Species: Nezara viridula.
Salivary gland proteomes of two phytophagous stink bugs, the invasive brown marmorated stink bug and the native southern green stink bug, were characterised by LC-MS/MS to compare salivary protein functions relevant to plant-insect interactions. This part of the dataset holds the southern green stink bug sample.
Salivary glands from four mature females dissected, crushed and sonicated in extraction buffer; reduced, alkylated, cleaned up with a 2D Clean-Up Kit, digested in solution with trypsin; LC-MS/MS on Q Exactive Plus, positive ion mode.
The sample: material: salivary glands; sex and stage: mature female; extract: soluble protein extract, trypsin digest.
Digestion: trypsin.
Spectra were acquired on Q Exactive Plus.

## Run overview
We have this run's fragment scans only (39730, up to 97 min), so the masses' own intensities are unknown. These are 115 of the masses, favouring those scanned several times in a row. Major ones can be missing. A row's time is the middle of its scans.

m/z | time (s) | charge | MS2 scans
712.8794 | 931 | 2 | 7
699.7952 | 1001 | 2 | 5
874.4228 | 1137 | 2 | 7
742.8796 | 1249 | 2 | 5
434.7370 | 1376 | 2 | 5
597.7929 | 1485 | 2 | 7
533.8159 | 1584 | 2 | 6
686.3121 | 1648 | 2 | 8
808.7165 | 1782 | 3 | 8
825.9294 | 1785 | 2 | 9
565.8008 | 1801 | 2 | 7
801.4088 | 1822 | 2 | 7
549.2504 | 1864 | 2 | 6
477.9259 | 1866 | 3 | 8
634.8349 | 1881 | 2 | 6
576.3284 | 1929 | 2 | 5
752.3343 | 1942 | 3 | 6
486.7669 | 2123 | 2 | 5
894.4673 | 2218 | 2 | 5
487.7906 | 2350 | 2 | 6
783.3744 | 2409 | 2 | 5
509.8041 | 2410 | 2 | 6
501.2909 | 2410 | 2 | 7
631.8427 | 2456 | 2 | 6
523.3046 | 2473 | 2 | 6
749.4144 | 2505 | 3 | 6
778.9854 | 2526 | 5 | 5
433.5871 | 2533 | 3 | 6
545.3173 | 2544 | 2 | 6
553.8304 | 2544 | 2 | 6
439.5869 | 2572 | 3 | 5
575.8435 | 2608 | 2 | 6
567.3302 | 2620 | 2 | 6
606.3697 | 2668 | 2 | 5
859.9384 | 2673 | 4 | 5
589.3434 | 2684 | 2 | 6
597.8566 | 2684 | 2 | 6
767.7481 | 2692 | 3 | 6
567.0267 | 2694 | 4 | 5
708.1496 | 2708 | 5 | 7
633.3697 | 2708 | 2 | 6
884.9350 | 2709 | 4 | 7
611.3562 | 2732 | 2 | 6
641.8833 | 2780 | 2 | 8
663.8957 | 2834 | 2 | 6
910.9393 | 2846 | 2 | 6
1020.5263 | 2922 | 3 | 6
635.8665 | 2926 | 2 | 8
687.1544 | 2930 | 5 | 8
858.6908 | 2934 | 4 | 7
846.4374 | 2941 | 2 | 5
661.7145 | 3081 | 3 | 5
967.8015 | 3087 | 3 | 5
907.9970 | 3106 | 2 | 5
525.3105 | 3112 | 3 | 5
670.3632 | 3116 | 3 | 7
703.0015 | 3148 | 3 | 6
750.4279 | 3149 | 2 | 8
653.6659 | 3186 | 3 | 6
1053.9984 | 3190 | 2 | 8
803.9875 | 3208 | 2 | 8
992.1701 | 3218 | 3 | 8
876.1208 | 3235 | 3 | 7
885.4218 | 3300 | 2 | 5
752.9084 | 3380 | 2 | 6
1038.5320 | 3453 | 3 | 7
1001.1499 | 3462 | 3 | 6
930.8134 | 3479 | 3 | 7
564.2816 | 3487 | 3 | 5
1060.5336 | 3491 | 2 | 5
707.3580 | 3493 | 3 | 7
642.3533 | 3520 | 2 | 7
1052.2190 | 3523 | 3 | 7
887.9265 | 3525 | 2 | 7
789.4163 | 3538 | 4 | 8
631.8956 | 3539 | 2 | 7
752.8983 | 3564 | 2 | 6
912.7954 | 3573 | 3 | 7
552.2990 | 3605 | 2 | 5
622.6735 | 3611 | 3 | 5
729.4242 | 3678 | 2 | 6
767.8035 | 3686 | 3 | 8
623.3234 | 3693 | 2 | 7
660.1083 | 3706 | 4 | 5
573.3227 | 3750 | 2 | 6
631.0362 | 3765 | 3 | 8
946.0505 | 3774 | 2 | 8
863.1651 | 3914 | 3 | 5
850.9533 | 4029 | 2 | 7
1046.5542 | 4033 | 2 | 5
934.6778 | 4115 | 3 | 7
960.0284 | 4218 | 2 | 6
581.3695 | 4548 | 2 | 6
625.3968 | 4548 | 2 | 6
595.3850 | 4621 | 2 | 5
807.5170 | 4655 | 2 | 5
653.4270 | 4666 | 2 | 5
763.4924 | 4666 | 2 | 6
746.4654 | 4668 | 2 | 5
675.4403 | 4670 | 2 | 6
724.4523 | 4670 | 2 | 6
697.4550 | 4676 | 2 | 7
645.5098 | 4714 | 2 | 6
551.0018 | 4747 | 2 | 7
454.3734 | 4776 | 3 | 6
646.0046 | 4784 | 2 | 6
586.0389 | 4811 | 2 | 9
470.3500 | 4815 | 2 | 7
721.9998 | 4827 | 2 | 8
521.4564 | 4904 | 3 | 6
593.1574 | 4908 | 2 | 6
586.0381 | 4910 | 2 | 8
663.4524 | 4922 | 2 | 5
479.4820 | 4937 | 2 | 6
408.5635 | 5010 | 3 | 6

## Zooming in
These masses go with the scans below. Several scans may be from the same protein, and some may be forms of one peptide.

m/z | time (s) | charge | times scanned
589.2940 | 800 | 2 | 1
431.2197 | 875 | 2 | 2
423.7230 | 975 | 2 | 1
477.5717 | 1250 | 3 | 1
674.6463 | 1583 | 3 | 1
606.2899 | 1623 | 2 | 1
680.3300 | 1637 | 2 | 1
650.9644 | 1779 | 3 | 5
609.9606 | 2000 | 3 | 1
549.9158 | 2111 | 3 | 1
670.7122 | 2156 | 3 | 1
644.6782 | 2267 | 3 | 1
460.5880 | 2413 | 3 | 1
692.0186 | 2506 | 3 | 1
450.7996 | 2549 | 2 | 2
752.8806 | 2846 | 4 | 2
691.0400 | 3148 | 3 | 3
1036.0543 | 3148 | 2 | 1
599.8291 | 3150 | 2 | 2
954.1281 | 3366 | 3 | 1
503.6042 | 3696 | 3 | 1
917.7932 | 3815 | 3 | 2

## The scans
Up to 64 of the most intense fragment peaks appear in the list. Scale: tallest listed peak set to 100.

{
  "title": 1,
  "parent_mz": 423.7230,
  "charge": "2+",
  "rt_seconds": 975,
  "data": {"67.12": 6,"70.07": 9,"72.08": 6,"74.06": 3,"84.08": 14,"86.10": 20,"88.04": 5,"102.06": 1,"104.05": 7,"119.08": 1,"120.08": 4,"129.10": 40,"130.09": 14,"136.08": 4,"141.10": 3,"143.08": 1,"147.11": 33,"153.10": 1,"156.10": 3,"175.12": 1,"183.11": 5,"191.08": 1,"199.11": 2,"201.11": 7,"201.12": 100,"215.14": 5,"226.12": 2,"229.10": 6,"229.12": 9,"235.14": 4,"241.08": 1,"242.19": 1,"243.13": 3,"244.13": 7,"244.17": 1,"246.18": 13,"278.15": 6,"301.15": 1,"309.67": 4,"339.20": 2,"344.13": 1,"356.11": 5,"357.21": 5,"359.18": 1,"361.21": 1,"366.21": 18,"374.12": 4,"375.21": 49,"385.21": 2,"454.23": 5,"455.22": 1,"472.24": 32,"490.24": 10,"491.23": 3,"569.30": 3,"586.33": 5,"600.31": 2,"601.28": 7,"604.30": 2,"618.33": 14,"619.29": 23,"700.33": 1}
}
Assignments: imm(P) = 70.07, imm(K-NH3) = 84.08, imm(L/I) = 86.10, a1 = 88.04, imm(M) = 104.05, y1-H2O = 129.10, y1-NH3 = 130.09, y1 = 147.11, PM-CO internal = 201.11, a2 = 201.12, PM internal = 229.10, b2 = 229.12, LK internal = 242.19, KD internal = 244.13, y2 = 278.15, y5-NH3^2 = 301.15, y5^2 = 309.67, b3-H2O = 339.20, DPM internal = 344.13, b3 = 357.21, y6^2 = 366.21, y3 = 375.21, b4-H2O = 454.23, b4 = 472.24, b5 = 569.30, y5-H2O = 600.31, y5 = 618.33, b6 = 700.33
Assignment: DLKDPMK 0.75

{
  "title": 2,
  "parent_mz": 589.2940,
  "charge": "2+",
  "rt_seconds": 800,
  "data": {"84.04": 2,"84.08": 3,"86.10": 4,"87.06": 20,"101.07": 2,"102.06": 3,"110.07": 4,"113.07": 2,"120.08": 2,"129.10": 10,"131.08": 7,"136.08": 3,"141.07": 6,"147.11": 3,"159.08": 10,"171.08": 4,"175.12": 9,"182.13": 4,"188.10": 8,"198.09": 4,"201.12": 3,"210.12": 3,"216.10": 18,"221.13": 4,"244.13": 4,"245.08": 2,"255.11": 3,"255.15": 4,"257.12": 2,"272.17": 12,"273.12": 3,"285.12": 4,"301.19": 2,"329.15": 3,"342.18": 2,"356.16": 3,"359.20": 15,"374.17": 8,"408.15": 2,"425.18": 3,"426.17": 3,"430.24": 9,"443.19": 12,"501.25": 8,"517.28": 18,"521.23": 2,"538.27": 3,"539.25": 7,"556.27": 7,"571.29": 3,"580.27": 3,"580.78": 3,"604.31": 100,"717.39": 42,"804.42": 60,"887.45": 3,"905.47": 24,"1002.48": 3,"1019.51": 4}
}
Assignments: imm(L/I) = 86.10, imm(N) = 87.06, a2 = 131.08, b2-H2O = 141.07, b2 = 159.08, y1 = 175.12, TN-CO internal = 188.10, TN-H2O internal = 198.09, SI internal = 201.12, TN internal = 216.10, b3-H2O = 255.11, y2-NH3 = 255.15, y2 = 272.17, b3 = 273.12, y3-NH3 = 342.18, b4-H2O = 356.16, y3 = 359.20, b4 = 374.17, y4 = 430.24, b5-H2O = 443.19, y10-H2O^2 = 501.25, y5 = 517.28, b6-H2O = 556.27, precursor-NH3^2 = 580.78, y6 = 604.31, y7 = 717.39, y8 = 804.42, y9-H2O = 887.45, y9 = 905.47, y10-NH3 = 1002.48, y10 = 1019.51
Assignment: GTNTSISSASPR 0.99
From: Protein UBASH3A homolog (NEZAVI_LOCUS4061, A0A9P0E9N3)

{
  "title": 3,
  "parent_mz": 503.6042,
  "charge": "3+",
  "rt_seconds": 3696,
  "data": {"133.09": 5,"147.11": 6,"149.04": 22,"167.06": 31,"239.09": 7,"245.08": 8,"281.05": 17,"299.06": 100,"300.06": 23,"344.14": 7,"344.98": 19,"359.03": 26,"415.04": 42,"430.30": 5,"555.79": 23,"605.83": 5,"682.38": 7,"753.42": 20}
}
Assignments: y1 = 147.11, y4 = 430.30, y10^2 = 555.79, y6 = 682.38, y7 = 753.42
Assignment: EGLVDEIAHDLGLK 0.90
From: Nuclear protein localization protein 4 homolog (NEZAVI_LOCUS6651, A0A9P0MMQ8)

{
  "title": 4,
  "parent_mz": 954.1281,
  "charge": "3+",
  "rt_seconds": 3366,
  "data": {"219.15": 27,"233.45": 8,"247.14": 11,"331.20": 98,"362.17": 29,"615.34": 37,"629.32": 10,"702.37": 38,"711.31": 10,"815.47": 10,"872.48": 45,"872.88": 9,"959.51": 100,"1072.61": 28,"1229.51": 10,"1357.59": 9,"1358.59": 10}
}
Assignments: a2 = 219.15, b2 = 247.14, y3 = 331.20, b3 = 362.17, y6 = 615.34, y7 = 702.37, y8 = 815.47, y9 = 872.48, y10 = 959.51, y11 = 1072.61, b11 = 1357.59, b11 iso1 = 1358.59
Assignment: FVDPSMDHWIEGTSWLSGLSGQVPSK 0.90
From: Protein UBASH3A homolog (NEZAVI_LOCUS4061, A0A9P0E9N3)

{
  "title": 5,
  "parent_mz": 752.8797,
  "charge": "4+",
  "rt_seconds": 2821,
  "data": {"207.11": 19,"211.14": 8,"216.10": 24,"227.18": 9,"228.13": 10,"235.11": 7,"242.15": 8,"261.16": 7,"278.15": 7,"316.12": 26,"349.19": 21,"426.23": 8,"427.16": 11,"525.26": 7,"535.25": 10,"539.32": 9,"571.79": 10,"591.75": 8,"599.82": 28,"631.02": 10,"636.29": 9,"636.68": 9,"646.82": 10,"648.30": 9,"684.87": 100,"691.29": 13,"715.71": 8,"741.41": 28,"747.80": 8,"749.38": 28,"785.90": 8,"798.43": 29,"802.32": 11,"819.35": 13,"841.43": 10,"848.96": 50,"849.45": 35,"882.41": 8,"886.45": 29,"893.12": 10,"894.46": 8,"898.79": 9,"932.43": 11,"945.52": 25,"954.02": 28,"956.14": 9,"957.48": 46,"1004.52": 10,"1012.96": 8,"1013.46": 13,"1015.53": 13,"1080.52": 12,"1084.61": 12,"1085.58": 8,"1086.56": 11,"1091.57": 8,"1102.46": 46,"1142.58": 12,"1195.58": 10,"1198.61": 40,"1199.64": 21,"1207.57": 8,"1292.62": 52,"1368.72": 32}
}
Assignments: FS-CO internal = 207.11, PL internal = 211.14, TN internal = 216.10, IL internal = 227.18, NI internal = 228.13, FS internal = 235.11, LQ internal = 242.15, y2 = 278.15, b4 = 316.12, y3 = 349.19, PLTN internal = 426.23, b5-NH3 = 427.16, y5 = 535.25, PLTNI internal = 539.32, b12-NH3^2 = 591.75, y11^2 = 599.82, y6 = 636.29, b13-NH3^2 = 648.30, y13^2 = 684.87, y14^2 = 741.41, y7 = 749.38, y15^2 = 798.43, y16^2 = 848.96, y8 = 886.45, y18-NH3^2 = 945.52, y18^2 = 954.02, y9 = 957.48, b11 = 1102.46, y11 = 1198.61, y13 = 1368.72
Assignment: SGGNQAFSHDTPLTNIGILQAHLTGEAMK 0.99
From: Protein UBASH3A homolog (NEZAVI_LOCUS4061, A0A9P0E9N3)

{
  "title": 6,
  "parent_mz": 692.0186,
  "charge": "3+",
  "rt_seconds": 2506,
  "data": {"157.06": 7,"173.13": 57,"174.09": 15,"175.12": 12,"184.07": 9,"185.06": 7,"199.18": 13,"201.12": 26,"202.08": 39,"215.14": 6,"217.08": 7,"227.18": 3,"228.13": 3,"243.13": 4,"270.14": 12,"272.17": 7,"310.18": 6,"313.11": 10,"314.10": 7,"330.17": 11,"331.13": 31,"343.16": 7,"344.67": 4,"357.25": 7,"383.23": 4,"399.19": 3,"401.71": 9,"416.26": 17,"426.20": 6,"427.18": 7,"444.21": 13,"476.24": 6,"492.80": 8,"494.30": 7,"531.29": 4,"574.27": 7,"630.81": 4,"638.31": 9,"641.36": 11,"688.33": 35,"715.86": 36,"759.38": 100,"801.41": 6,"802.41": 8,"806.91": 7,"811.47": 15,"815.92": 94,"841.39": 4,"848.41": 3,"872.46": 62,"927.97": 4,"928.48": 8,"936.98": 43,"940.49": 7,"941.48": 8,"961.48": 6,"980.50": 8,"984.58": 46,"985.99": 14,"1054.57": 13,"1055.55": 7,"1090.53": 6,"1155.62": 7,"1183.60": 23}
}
Assignments: LS-CO internal = 173.13, a2 = 174.09, y1 = 175.12, b2-H2O = 184.07, b2-NH3 = 185.06, LL-CO internal = 199.18, LS internal = 201.12, b2 = 202.08, EL-CO internal = 215.14, SE internal = 217.08, LL internal = 227.18, EL internal = 243.13, b3-H2O = 313.11, b3-NH3 = 314.10, SEL internal = 330.17, b3 = 331.13, y6^2 = 401.71, y3 = 416.26, b4-H2O = 426.20, b4-NH3 = 427.18, b4 = 444.21, y4 = 531.29, y9^2 = 574.27, y10^2 = 630.81, y12^2 = 715.86, y13^2 = 759.38, y6 = 802.41, y14-H2O^2 = 806.91, y14^2 = 815.92, y15^2 = 872.46, y16-NH3^2 = 928.48, y16^2 = 936.98, y17^2 = 980.50
Assignment: NSELLSGLLETDRDDIQR 0.99
From: BAG family molecular chaperone regulator 2 (NEZAVI_LOCUS8337, A0A9P0MQ97)

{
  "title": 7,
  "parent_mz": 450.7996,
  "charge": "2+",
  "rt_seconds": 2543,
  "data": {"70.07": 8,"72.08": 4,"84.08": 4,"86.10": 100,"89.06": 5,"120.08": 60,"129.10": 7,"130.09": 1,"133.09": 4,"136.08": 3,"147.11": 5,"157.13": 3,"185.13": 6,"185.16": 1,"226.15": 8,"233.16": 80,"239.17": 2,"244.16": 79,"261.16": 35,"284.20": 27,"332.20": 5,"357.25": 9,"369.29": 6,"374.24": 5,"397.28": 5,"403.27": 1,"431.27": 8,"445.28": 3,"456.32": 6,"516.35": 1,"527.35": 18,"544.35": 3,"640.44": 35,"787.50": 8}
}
Assignments: imm(P) = 70.07, imm(V) = 72.08, imm(K-NH3) = 84.08, imm(L/I) = 86.10, imm(F) = 120.08, y1-H2O = 129.10, y1-NH3 = 130.09, y1 = 147.11, LA-CO internal = 157.13, LA internal = 185.13, y2-H2O = 226.15, a2 = 233.16, y2 = 244.16, b2 = 261.16, LAV internal = 284.20, FLA internal = 332.20, y3 = 357.25, b3 = 374.24, LAVI internal = 397.28, FLAV internal = 431.27, b4 = 445.28, y4 = 456.32, a5 = 516.35, y5 = 527.35, b5 = 544.35, y6 = 640.44, y7 = 787.50
Assignment: LFLAVIPK 0.99
From: S-methyl-5'-thioadenosine phosphorylase (NEZAVI_LOCUS1058, A0A9P0H1H2)

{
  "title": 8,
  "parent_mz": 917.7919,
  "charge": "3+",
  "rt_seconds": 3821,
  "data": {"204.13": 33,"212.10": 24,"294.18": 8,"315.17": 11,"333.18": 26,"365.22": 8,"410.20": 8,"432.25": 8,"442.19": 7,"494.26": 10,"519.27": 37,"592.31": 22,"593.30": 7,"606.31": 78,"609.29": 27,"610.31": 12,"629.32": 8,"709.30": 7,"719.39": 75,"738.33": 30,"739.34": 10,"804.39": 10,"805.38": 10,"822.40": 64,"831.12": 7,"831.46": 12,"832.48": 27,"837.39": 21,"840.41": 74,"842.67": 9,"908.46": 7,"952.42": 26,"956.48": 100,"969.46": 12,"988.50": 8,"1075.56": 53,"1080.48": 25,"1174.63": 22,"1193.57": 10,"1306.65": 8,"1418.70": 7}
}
Assignments: y2 = 204.13, PN internal = 212.10, PPV internal = 294.18, y3-H2O = 315.17, y3 = 333.18, PPVA internal = 365.22, TPNP internal = 410.20, y4 = 432.25, b4 = 442.19, PPVAE internal = 494.26, y5 = 519.27, y6 = 606.31, PPVAED internal = 609.29, y7 = 719.39, b8-H2O = 822.40, y8 = 832.48, b8 = 840.41, y18^2 = 956.48, y10 = 1075.56, y11 = 1174.63, y13 = 1418.70
Assignment: ETPNPTSLPPVAEDEVDQILSSVEGK 0.90
From: Nuclear protein localization protein 4 homolog (NEZAVI_LOCUS6651, A0A9P0MMQ8)

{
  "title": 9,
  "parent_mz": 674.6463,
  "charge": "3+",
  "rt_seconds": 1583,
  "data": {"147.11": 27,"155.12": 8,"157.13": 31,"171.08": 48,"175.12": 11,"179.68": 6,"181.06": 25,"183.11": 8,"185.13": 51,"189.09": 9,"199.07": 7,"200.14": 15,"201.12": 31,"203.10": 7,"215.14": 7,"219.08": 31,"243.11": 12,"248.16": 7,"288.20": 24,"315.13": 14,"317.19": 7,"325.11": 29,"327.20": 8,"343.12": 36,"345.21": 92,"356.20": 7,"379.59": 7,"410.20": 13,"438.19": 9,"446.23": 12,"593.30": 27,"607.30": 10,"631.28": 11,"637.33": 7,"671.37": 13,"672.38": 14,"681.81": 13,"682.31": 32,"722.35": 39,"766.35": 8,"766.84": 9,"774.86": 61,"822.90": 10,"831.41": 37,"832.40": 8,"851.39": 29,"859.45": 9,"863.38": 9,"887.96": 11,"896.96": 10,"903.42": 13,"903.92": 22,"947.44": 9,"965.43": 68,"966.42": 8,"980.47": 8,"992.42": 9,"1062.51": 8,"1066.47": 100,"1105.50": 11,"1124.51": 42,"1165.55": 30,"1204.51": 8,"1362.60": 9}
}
Assignments: y1 = 147.11, a2 = 189.09, b2-H2O = 199.07, y2 = 248.16, y3-H2O = 327.20, b4-H2O = 343.12, y3 = 345.21, y5 = 607.30, y11^2 = 631.28, y12^2 = 681.81, y13-H2O^2 = 722.35, y14-NH3^2 = 766.35, y14^2 = 774.86, y15^2 = 831.41, y17^2 = 903.42, y17^2 iso1 = 903.92, y8 = 980.47, y10 = 1124.51, y12 = 1362.60
Assignment: ESGSLSVTHGSNMQFDPTK 0.99
From: Protein UBASH3A homolog (NEZAVI_LOCUS4061, A0A9P0E9N3)

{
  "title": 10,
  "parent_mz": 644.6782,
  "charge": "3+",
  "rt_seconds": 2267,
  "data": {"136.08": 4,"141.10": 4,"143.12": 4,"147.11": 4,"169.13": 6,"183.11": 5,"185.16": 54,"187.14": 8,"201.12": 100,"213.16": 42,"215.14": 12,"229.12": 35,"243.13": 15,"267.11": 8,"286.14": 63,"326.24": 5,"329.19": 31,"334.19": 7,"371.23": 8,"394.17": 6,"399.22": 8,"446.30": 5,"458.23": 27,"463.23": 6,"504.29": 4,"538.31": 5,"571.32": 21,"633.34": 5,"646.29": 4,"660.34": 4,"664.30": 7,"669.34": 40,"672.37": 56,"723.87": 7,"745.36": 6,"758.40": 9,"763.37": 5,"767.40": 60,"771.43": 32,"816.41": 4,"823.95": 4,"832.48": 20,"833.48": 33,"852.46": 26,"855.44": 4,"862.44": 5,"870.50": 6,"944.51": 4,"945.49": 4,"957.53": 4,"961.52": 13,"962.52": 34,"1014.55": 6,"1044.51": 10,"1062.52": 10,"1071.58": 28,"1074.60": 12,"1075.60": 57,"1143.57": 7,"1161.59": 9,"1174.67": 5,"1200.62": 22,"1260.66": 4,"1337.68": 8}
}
Assignments: TI-CO internal = 187.14, a2 = 201.12, TI internal = 215.14, b2 = 229.12, IE internal = 243.13, HE internal = 267.11, b3 = 286.14, y3 = 329.19, PVH internal = 334.19, a4 = 371.23, b4 = 399.22, y4 = 458.23, PVHE internal = 463.23, y5 = 571.32, y13-H2O^2 = 660.34, y13^2 = 669.34, y6 = 672.37, y15-H2O^2 = 758.40, y15^2 = 767.40, y7 = 771.43, y16^2 = 823.95, y17^2 = 852.46, y8 = 870.50, y9 = 957.53, y10 = 1014.55, b11-H2O = 1044.51, b11 = 1062.52, y11 = 1071.58, b12-H2O = 1143.57, b12 = 1161.59, y12 = 1200.62, b13 = 1260.66, y13 = 1337.68
Assignment: DLGLPVHEGGSVVTIEGPR 0.99
From: S-methyl-5'-thioadenosine phosphorylase (NEZAVI_LOCUS1058, A0A9P0H1H2)

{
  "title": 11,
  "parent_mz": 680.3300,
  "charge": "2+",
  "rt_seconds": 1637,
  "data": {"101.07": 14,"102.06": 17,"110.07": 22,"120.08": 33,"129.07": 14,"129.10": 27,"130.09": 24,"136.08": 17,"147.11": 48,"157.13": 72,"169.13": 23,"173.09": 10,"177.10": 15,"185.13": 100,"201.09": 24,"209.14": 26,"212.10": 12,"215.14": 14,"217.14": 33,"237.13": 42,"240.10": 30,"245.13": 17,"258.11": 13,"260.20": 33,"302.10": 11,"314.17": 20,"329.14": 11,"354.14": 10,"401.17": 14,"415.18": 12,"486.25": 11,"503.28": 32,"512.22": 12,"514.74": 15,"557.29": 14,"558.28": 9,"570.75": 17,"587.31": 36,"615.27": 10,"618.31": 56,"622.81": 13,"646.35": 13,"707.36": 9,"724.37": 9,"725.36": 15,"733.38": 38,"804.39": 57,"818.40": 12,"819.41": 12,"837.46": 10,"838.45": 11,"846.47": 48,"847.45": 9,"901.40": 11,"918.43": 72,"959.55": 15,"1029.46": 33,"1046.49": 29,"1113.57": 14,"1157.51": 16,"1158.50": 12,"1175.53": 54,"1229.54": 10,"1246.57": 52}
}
Assignments: imm(Q) = 101.07, imm(E) = 102.06, y1-H2O = 129.10, y1-NH3 = 130.09, y1 = 147.11, a2 = 157.13, AE-CO internal = 173.09, b2 = 185.13, AE internal = 201.09, EQ-H2O internal = 240.10, EQ internal = 258.11, y2 = 260.20, b3 = 314.17, AEQ internal = 329.14, y4-NH3 = 486.25, y4 = 503.28, y8-H2O^2 = 514.74, y10-NH3^2 = 615.27, y5 = 618.31, y6 = 804.39, y7-NH3 = 901.40, y7 = 918.43, y8-NH3 = 1029.46, y8 = 1046.49, y9-H2O = 1157.51, y9-NH3 = 1158.50, y9 = 1175.53, y10-NH3 = 1229.54, y10 = 1246.57
Assignment: IAEQNWDNELK 0.99
From: S-methyl-5'-thioadenosine phosphorylase (NEZAVI_LOCUS1058, A0A9P0H1H2)

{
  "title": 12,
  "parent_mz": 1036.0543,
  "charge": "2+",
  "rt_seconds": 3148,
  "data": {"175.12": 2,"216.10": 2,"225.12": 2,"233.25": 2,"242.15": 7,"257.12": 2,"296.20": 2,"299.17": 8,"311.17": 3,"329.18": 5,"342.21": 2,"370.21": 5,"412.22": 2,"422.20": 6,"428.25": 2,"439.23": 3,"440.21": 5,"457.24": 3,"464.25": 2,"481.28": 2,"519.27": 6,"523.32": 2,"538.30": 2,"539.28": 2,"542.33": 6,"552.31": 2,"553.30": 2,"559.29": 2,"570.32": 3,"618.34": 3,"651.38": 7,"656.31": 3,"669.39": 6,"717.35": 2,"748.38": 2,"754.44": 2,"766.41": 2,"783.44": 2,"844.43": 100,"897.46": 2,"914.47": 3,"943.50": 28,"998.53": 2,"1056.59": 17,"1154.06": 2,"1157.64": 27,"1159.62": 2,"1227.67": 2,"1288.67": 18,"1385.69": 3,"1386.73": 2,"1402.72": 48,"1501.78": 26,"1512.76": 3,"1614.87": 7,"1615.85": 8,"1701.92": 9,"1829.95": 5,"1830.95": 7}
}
Assignments: y1 = 175.12, GAS internal = 216.10, b2-NH3 = 225.12, b2 = 242.15, QGA internal = 257.12, b3 = 299.17, GASL internal = 329.18, y3-NH3 = 342.21, b4 = 370.21, b5-H2O = 439.23, b5-NH3 = 440.21, b5 = 457.24, y4 = 519.27, a6 = 542.33, b6-H2O = 552.31, b6 = 570.32, y5 = 618.34, b7-H2O = 651.38, b7 = 669.39, b8-NH3 = 766.41, b8 = 783.44, y7 = 844.43, b9-NH3 = 897.46, y8 = 943.50, y9 = 1056.59, y10 = 1157.64, b12 = 1227.67, y11 = 1288.67, y12-NH3 = 1385.69, y12 = 1402.72, y13 = 1501.78, y14 = 1614.87, y17 = 1829.95, y17 iso1 = 1830.95
Assignment: LQGASLVNMTLVPEVC[Carbamidomethyl]LAR 0.99
From: S-methyl-5'-thioadenosine phosphorylase (NEZAVI_LOCUS1058, A0A9P0H1H2)

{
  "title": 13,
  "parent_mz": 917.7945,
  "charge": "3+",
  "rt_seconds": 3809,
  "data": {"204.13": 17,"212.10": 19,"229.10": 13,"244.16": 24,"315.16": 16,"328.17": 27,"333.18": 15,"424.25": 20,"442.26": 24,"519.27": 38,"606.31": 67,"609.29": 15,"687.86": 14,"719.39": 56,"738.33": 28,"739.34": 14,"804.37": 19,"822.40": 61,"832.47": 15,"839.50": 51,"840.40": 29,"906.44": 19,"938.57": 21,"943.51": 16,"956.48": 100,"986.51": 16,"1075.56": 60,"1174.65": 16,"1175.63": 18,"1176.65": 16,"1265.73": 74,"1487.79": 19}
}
The same precursor as scan 8 and at about the same time. Recurring here: that scan's y3, y5, y6, y7, y8, y10, y11 and y18^2.
Assignments: y2 = 204.13, PN internal = 212.10, y3-H2O = 315.16, y3 = 333.18, y5 = 519.27, y6 = 606.31, PPVAED internal = 609.29, y7 = 719.39, b8-H2O = 822.40, y8 = 832.47, b8 = 840.40, y9-NH3 = 943.51, y18^2 = 956.48, y10 = 1075.56, y11 = 1174.65
Assignment: ETPNPTSLPPVAEDEVDQILSSVEGK 0.90
From: Nuclear protein localization protein 4 homolog (NEZAVI_LOCUS6651, A0A9P0MMQ8)
Apparently also in the isolation window: LSTSLYFPHTLNIPMVVGNLIPTPK (3+), giving y2 = 244.16, y4 = 442.26, y8 = 839.50, y9 = 938.57, y12 = 1265.73, b13 = 1487.79

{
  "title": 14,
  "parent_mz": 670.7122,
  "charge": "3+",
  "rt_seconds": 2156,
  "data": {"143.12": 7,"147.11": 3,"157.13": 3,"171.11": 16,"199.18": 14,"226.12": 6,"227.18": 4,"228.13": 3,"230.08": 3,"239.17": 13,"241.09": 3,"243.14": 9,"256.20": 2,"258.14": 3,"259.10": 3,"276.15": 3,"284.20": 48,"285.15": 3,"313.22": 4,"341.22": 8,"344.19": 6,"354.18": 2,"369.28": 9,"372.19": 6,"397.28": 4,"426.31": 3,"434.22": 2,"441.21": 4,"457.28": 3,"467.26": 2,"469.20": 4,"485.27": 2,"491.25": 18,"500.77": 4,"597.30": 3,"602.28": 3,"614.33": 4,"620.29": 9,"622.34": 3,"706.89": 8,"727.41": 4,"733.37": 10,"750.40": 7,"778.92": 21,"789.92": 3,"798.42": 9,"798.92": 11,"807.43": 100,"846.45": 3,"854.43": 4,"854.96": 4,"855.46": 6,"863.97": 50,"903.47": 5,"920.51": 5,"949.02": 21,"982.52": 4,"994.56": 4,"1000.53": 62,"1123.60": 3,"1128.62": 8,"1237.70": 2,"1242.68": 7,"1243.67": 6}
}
Assignments: a2 = 143.12, y1 = 147.11, b2 = 171.11, II-CO internal = 199.18, II internal = 227.18, LN internal = 228.13, NK internal = 243.14, a3 = 256.20, y2-H2O = 258.14, GGSG internal = 259.10, y2 = 276.15, b3 = 284.20, GLN internal = 285.15, GIIG internal = 341.22, a4 = 369.28, SGLN internal = 372.19, b4 = 397.28, y4 = 434.22, y5 = 491.25, y10^2 = 500.77, y6-H2O = 602.28, y6 = 620.29, y14^2 = 706.89, y7 = 733.37, y15^2 = 750.40, y16^2 = 778.92, y17-H2O^2 = 798.42, y17-NH3^2 = 798.92, y17^2 = 807.43, y8 = 846.45, y18-H2O^2 = 854.96, y18-NH3^2 = 855.46, y18^2 = 863.97, y9 = 903.47, y19^2 = 920.51, y20^2 = 949.02, y10-H2O = 982.52, y10 = 1000.53, y11 = 1128.62
Assignment: IGIIGGSGLNKPGILEGGTEK 0.99
From: S-methyl-5'-thioadenosine phosphorylase (NEZAVI_LOCUS1058, A0A9P0H1H2)

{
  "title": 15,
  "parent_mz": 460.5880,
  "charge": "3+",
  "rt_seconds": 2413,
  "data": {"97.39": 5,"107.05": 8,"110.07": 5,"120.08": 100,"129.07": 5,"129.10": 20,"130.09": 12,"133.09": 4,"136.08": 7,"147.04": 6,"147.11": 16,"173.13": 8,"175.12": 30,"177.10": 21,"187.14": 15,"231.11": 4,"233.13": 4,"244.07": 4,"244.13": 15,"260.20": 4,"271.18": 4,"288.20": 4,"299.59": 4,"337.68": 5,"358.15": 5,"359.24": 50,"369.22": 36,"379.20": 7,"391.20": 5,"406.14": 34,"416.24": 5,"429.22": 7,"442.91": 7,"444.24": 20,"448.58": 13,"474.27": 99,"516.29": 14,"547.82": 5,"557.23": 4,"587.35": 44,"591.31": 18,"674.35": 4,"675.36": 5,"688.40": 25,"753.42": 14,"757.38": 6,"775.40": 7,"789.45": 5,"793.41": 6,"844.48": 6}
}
Assignments: imm(F) = 120.08, y1 = 175.12, b2 = 244.13, y2-NH3 = 271.18, y2 = 288.20, b6-H2O^2 = 337.68, y3 = 359.24, b4 = 444.24, y4 = 474.27, y9-H2O^2 = 516.29, y5 = 587.35, b5 = 591.31, b6-H2O = 674.35, y6 = 688.40, b7-H2O = 775.40, y7 = 789.45, b7 = 793.41
Assignment: KDSLFTTLDAIR 0.99
From: BAG family molecular chaperone regulator 2 (NEZAVI_LOCUS8337, A0A9P0MQ97)

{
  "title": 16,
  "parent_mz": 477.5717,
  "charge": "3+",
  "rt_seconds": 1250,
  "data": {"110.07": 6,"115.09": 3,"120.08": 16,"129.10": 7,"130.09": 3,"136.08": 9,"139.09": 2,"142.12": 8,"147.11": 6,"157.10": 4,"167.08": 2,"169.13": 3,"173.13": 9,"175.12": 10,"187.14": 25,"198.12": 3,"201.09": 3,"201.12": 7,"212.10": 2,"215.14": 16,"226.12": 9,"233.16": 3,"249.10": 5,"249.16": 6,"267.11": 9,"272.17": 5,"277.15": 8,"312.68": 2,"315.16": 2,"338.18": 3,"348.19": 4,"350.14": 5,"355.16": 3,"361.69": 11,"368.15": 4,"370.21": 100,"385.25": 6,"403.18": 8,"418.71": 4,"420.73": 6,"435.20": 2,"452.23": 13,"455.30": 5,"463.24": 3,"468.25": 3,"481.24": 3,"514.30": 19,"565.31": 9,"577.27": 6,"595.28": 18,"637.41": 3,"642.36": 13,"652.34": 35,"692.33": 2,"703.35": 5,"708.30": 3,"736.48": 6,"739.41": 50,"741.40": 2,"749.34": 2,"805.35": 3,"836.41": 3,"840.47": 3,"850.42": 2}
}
Assignments: imm(H) = 110.07, imm(Y) = 136.08, y1 = 175.12, b2-H2O = 249.10, b2 = 267.11, y2 = 338.18, b3-H2O = 350.14, b3 = 368.15, y7^2 = 418.71, y3-NH3 = 435.20, y3 = 452.23, b4-H2O = 463.24, b4 = 481.24, y4 = 565.31, b5-H2O = 577.27, b5 = 595.28, y5 = 652.34, b6 = 692.33, y7 = 836.41
Assignment: EHTINPSSINYR 0.99
From: S-methyl-5'-thioadenosine phosphorylase (NEZAVI_LOCUS1058, A0A9P0H1H2)

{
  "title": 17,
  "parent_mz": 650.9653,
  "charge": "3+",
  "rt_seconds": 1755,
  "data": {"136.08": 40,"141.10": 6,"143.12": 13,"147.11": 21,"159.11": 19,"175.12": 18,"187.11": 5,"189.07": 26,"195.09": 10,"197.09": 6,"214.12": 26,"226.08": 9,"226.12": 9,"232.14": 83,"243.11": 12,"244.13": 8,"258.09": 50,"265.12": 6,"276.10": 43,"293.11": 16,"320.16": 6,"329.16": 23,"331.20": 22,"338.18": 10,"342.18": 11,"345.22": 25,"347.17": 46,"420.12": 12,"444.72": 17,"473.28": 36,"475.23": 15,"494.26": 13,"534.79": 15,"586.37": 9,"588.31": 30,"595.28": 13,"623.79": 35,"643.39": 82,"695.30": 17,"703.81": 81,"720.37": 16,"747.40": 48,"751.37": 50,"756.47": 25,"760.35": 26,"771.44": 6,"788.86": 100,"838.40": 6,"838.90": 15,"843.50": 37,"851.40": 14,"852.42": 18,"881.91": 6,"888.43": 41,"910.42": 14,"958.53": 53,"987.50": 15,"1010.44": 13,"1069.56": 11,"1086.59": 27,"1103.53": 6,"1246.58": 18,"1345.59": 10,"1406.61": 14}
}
Assignments: no assignments
Assignment: unidentified
Seems to contain ions of: VNQDSLGIQGLR (2+), giving y1 = 175.12, b2 = 214.12, b3 = 342.18, y3 = 345.22, y4 = 473.28, y5 = 586.37, y6 = 643.39, y7 = 756.47, y8 = 843.50, y9 = 958.53, y10 = 1086.59

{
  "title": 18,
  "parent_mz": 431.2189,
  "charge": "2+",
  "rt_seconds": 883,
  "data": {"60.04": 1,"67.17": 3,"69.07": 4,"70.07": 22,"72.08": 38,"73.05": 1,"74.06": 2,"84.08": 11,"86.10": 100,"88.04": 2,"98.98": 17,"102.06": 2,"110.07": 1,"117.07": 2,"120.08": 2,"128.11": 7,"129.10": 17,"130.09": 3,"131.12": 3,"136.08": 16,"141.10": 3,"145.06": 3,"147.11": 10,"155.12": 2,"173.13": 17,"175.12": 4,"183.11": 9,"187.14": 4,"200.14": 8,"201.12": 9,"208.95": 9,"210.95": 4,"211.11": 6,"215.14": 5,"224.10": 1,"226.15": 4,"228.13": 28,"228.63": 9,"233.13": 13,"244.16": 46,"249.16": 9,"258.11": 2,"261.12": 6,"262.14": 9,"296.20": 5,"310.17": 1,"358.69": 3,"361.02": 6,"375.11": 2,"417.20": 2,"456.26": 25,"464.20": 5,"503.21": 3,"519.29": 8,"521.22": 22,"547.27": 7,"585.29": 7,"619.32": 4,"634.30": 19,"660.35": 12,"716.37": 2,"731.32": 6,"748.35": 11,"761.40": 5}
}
Assignments: imm(S) = 60.04, imm(K-NH3) = 84.08, imm(L/I) = 86.10, imm(D) = 88.04, y1-H2O = 129.10, y1-NH3 = 130.09, y1 = 147.11, a2 = 200.14, b2-NH3 = 211.11, b2 = 228.13, y2 = 262.14, GSDD internal = 375.11, y4 = 464.20, y5-H2O = 503.21, y5 = 521.22, y6 = 634.30, y7-NH3 = 731.32, y7 = 748.35
Assignment: INIGSDDK 0.99
From: Nuclear protein localization protein 4 homolog (NEZAVI_LOCUS6651, A0A9P0MMQ8)

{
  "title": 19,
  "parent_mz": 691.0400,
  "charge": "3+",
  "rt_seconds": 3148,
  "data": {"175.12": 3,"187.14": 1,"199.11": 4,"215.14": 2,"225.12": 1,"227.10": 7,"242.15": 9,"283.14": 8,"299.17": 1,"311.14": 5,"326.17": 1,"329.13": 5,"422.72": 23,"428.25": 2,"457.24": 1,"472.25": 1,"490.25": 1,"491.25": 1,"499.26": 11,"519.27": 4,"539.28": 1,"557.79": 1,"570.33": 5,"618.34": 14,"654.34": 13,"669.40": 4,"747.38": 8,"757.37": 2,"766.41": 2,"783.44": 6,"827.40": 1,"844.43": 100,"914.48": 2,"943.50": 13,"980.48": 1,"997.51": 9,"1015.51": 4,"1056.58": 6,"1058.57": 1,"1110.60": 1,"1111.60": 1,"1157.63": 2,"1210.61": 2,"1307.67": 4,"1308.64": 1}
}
The same neutral mass as scan 12, in a different charge state and at about the same time. The peaks in common include scan 12's b8, y1, y4, y5, y7, y8, y9 and y10.
Assignments: y1 = 175.12, TL-CO internal = 187.14, PE-CO internal = 199.11, TL internal = 215.14, b2-NH3 = 225.12, PE internal = 227.10, b2 = 242.15, b3 = 299.17, VPE internal = 326.17, y7^2 = 422.72, b5 = 457.24, y4 = 519.27, b6 = 570.33, y5 = 618.34, b7 = 669.40, y6 = 747.38, b8-NH3 = 766.41, b8 = 783.44, y7-NH3 = 827.40, y7 = 844.43, b9 = 914.48, y8 = 943.50, b10-H2O = 997.51, b10 = 1015.51, y9 = 1056.58, b11-H2O = 1110.60, b11-H2O iso1 = 1111.60, y10 = 1157.63
Assignment: LQGASLVNMTLVPEVC[Carbamidomethyl]LAR 0.99
From: S-methyl-5'-thioadenosine phosphorylase (NEZAVI_LOCUS1058, A0A9P0H1H2)

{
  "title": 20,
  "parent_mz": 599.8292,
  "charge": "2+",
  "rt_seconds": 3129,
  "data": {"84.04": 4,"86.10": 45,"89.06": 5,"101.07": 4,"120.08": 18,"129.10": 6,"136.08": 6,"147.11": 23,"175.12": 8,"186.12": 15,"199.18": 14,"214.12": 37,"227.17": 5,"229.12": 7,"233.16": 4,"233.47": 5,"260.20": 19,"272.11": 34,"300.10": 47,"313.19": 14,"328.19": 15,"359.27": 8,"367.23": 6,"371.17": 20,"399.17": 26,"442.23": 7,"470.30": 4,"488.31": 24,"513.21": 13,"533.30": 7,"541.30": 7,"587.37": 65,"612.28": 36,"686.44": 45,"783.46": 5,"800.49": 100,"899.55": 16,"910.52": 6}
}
Assignments: imm(E-H2O) = 84.04, imm(L/I) = 86.10, y1-H2O = 129.10, y1 = 147.11, VN-CO internal = 186.12, VN internal = 214.12, VE internal = 229.12, y2 = 260.20, a3 = 272.11, b3 = 300.10, VVN internal = 313.19, VVE internal = 328.19, y3 = 359.27, a4 = 371.17, b4 = 399.17, NVVE internal = 442.23, y4-H2O = 470.30, y4 = 488.31, b5 = 513.21, y5 = 587.37, b6 = 612.28, y6 = 686.44, y7-NH3 = 783.46, y7 = 800.49, y8 = 899.55
Assignment: C[Pyro-carbamidomethyl]GVVNVVEVLK 0.70
From: S-methyl-5'-thioadenosine phosphorylase (NEZAVI_LOCUS1058, A0A9P0H1H2), if the peptide is right

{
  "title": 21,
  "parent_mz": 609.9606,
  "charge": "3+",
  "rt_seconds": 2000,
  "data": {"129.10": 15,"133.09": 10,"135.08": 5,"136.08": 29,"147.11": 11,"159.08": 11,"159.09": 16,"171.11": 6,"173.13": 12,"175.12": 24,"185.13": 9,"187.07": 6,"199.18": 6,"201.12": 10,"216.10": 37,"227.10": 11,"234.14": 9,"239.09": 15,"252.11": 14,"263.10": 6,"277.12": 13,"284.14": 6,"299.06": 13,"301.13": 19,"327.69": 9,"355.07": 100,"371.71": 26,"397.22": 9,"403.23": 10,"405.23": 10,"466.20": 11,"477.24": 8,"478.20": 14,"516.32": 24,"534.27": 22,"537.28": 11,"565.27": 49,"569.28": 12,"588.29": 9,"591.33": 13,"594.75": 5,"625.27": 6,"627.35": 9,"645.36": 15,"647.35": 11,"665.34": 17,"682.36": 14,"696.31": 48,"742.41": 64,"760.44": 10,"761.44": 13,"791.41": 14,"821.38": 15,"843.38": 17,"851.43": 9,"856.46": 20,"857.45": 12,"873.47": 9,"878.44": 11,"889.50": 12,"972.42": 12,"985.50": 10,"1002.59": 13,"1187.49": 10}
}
Assignments: y1 = 175.12, y6^2 = 371.71, y3 = 403.23, b4 = 466.20, b8-NH3^2 = 478.20, y4 = 516.32, a5 = 537.28, b5 = 565.27, y5-H2O = 627.35, y5 = 645.36, b6 = 696.31, y6 = 742.41, b7 = 843.38, y7 = 856.46, b8 = 972.42, y8 = 985.50
Assignment: HVDNVMFENPEIVER 0.99
From: Nuclear protein localization protein 4 homolog (NEZAVI_LOCUS6651, A0A9P0MMQ8)

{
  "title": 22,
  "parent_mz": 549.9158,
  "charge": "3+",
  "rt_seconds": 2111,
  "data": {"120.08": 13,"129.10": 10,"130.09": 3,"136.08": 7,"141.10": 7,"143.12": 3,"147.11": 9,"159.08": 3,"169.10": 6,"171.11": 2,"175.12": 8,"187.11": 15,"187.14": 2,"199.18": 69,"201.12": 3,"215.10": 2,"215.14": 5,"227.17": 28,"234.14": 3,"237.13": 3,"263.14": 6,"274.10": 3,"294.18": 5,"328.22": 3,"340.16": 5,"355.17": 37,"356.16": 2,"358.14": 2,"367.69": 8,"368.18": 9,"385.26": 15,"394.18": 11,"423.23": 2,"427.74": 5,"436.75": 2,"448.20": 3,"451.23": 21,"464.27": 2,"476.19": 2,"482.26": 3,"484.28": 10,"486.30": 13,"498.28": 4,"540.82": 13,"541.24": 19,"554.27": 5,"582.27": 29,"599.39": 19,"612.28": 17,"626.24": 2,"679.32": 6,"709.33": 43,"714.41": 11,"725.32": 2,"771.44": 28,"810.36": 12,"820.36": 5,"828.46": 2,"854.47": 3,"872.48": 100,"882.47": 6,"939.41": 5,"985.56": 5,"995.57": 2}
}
Assignments: imm(F) = 120.08, y1-H2O = 129.10, y1-NH3 = 130.09, y1 = 147.11, a2 = 187.11, b2 = 215.10, y2 = 234.14, b6^2 = 340.16, y6^2 = 355.17, PME internal = 358.14, VHM internal = 368.18, y3 = 394.18, a4 = 423.23, b4 = 451.23, PAFC[Carbamidomethyl] internal = 476.19, y4 = 541.24, a5 = 554.27, b5 = 582.27, y5 = 612.28, b6 = 679.32, y6 = 709.33, b7 = 810.36, y7-H2O = 820.36, b8 = 939.41
Assignment: DVVHMPMEPAFC[Carbamidomethyl]SK 0.99
From: S-methyl-5'-thioadenosine phosphorylase (NEZAVI_LOCUS1058, A0A9P0H1H2)
Apparently also in the isolation window: LLTGDLTPLR (2+), giving y1 = 175.12, b2 = 227.17, b3 = 328.22, y3 = 385.26, y4 = 486.30, y5 = 599.39, y6 = 714.41, y7 = 771.44, y8 = 872.48, y9 = 985.56

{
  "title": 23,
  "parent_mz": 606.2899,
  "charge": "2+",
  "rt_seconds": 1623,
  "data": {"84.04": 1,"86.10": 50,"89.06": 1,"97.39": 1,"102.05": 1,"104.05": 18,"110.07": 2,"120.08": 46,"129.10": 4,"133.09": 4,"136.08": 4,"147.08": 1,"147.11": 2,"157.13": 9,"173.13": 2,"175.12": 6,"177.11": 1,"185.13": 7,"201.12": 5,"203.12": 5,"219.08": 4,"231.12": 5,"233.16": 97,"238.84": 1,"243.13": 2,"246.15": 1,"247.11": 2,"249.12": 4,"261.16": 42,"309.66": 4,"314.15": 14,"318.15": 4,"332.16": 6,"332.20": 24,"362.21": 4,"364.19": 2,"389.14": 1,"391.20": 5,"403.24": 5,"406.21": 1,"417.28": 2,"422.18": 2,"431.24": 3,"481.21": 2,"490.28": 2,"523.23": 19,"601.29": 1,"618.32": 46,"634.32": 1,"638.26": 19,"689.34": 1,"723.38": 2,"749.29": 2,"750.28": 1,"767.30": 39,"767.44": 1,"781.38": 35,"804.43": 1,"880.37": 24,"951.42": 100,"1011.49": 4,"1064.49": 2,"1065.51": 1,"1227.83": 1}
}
Assignments: imm(E-H2O) = 84.04, imm(L/I) = 86.10, imm(E) = 102.05, imm(F) = 120.08, IA-CO internal = 157.13, y1 = 175.12, IA internal = 185.13, a2 = 233.16, LE internal = 243.13, b2 = 261.16, b3 = 332.20, y3 = 422.18, y4 = 523.23, y5 = 638.26, b6 = 689.34, y6-H2O = 749.29, y6 = 767.30, y8 = 951.42
Assignment: FIALEDTSC[Carbamidomethyl]R 0.99
From: Nuclear protein localization protein 4 homolog (NEZAVI_LOCUS6651, A0A9P0MMQ8)
Apparently also in the isolation window: LSMVYPTSTGR (2+), giving b2 = 201.12, b3 = 332.16, y6 = 618.32, y7 = 781.38, y9 = 1011.49

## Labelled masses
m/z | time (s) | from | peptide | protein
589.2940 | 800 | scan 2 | GTNTSISSASPR | Protein UBASH3A homolog (A0A9P0E9N3)
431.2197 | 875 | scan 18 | INIGSDDK | Nuclear protein localization protein 4 homolog (A0A9P0MMQ8)
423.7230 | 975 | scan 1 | DLKDPMK (uncertain) | -
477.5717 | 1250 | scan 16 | EHTINPSSINYR | S-methyl-5'-thioadenosine phosphorylase (A0A9P0H1H2)
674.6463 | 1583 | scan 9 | ESGSLSVTHGSNMQFDPTK | Protein UBASH3A homolog (A0A9P0E9N3)
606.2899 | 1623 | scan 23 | FIALEDTSC[Carbamidomethyl]R | Nuclear protein localization protein 4 homolog (A0A9P0MMQ8)
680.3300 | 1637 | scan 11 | IAEQNWDNELK | S-methyl-5'-thioadenosine phosphorylase (A0A9P0H1H2)
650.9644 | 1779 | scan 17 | not assigned | -
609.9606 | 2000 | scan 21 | HVDNVMFENPEIVER | Nuclear protein localization protein 4 homolog (A0A9P0MMQ8)
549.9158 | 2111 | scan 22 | DVVHMPMEPAFC[Carbamidomethyl]SK | S-methyl-5'-thioadenosine phosphorylase (A0A9P0H1H2)
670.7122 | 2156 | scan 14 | IGIIGGSGLNKPGILEGGTEK | S-methyl-5'-thioadenosine phosphorylase (A0A9P0H1H2)
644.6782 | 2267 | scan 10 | DLGLPVHEGGSVVTIEGPR | S-methyl-5'-thioadenosine phosphorylase (A0A9P0H1H2)
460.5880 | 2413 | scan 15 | KDSLFTTLDAIR | BAG family molecular chaperone regulator 2 (A0A9P0MQ97)
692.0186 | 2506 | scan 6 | NSELLSGLLETDRDDIQR | BAG family molecular chaperone regulator 2 (A0A9P0MQ97)
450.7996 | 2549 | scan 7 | LFLAVIPK | S-methyl-5'-thioadenosine phosphorylase (A0A9P0H1H2)
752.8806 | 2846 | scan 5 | SGGNQAFSHDTPLTNIGILQAHLTGEAMK | Protein UBASH3A homolog (A0A9P0E9N3)
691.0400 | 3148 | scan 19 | LQGASLVNMTLVPEVC[Carbamidomethyl]LAR | S-methyl-5'-thioadenosine phosphorylase (A0A9P0H1H2)
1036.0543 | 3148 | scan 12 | LQGASLVNMTLVPEVC[Carbamidomethyl]LAR | S-methyl-5'-thioadenosine phosphorylase (A0A9P0H1H2)
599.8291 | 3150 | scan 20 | C[Pyro-carbamidomethyl]GVVNVVEVLK (uncertain) | S-methyl-5'-thioadenosine phosphorylase (A0A9P0H1H2), if the peptide is right
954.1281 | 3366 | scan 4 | FVDPSMDHWIEGTSWLSGLSGQVPSK | Protein UBASH3A homolog (A0A9P0E9N3)
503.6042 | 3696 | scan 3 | EGLVDEIAHDLGLK | Nuclear protein localization protein 4 homolog (A0A9P0MMQ8)
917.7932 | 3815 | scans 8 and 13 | ETPNPTSLPPVAEDEVDQILSSVEGK | Nuclear protein localization protein 4 homolog (A0A9P0MMQ8)

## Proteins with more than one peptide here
- Scans 2, 4, 5 and 9: 4 peptides of Protein UBASH3A homolog (NEZAVI_LOCUS4061, A0A9P0E9N3). These scans cover residues 267-292, 313-324, 403-431 and 599-617 of its 620 residues.
- Scans 3, 8, 13, 18, 21 and 23: 5 peptides of Nuclear protein localization protein 4 homolog (NEZAVI_LOCUS6651, A0A9P0MMQ8). These scans cover residues 71-78, 173-198, 256-265, 298-312 and 369-382 of its 669 residues.
- Scans 6 and 15: 2 peptides of BAG family molecular chaperone regulator 2 (NEZAVI_LOCUS8337, A0A9P0MQ97). These scans cover residues 51-80 of its 189 residues.
- Scans 7, 10, 11, 12, 14, 16, 19 and 22: 7 peptides of S-methyl-5'-thioadenosine phosphorylase (NEZAVI_LOCUS1058, A0A9P0H1H2). These scans cover residues 6-26, 58-69, 129-142, 153-171, 183-201 and 243-261 of its 286 residues. Scan 20 may belong here too.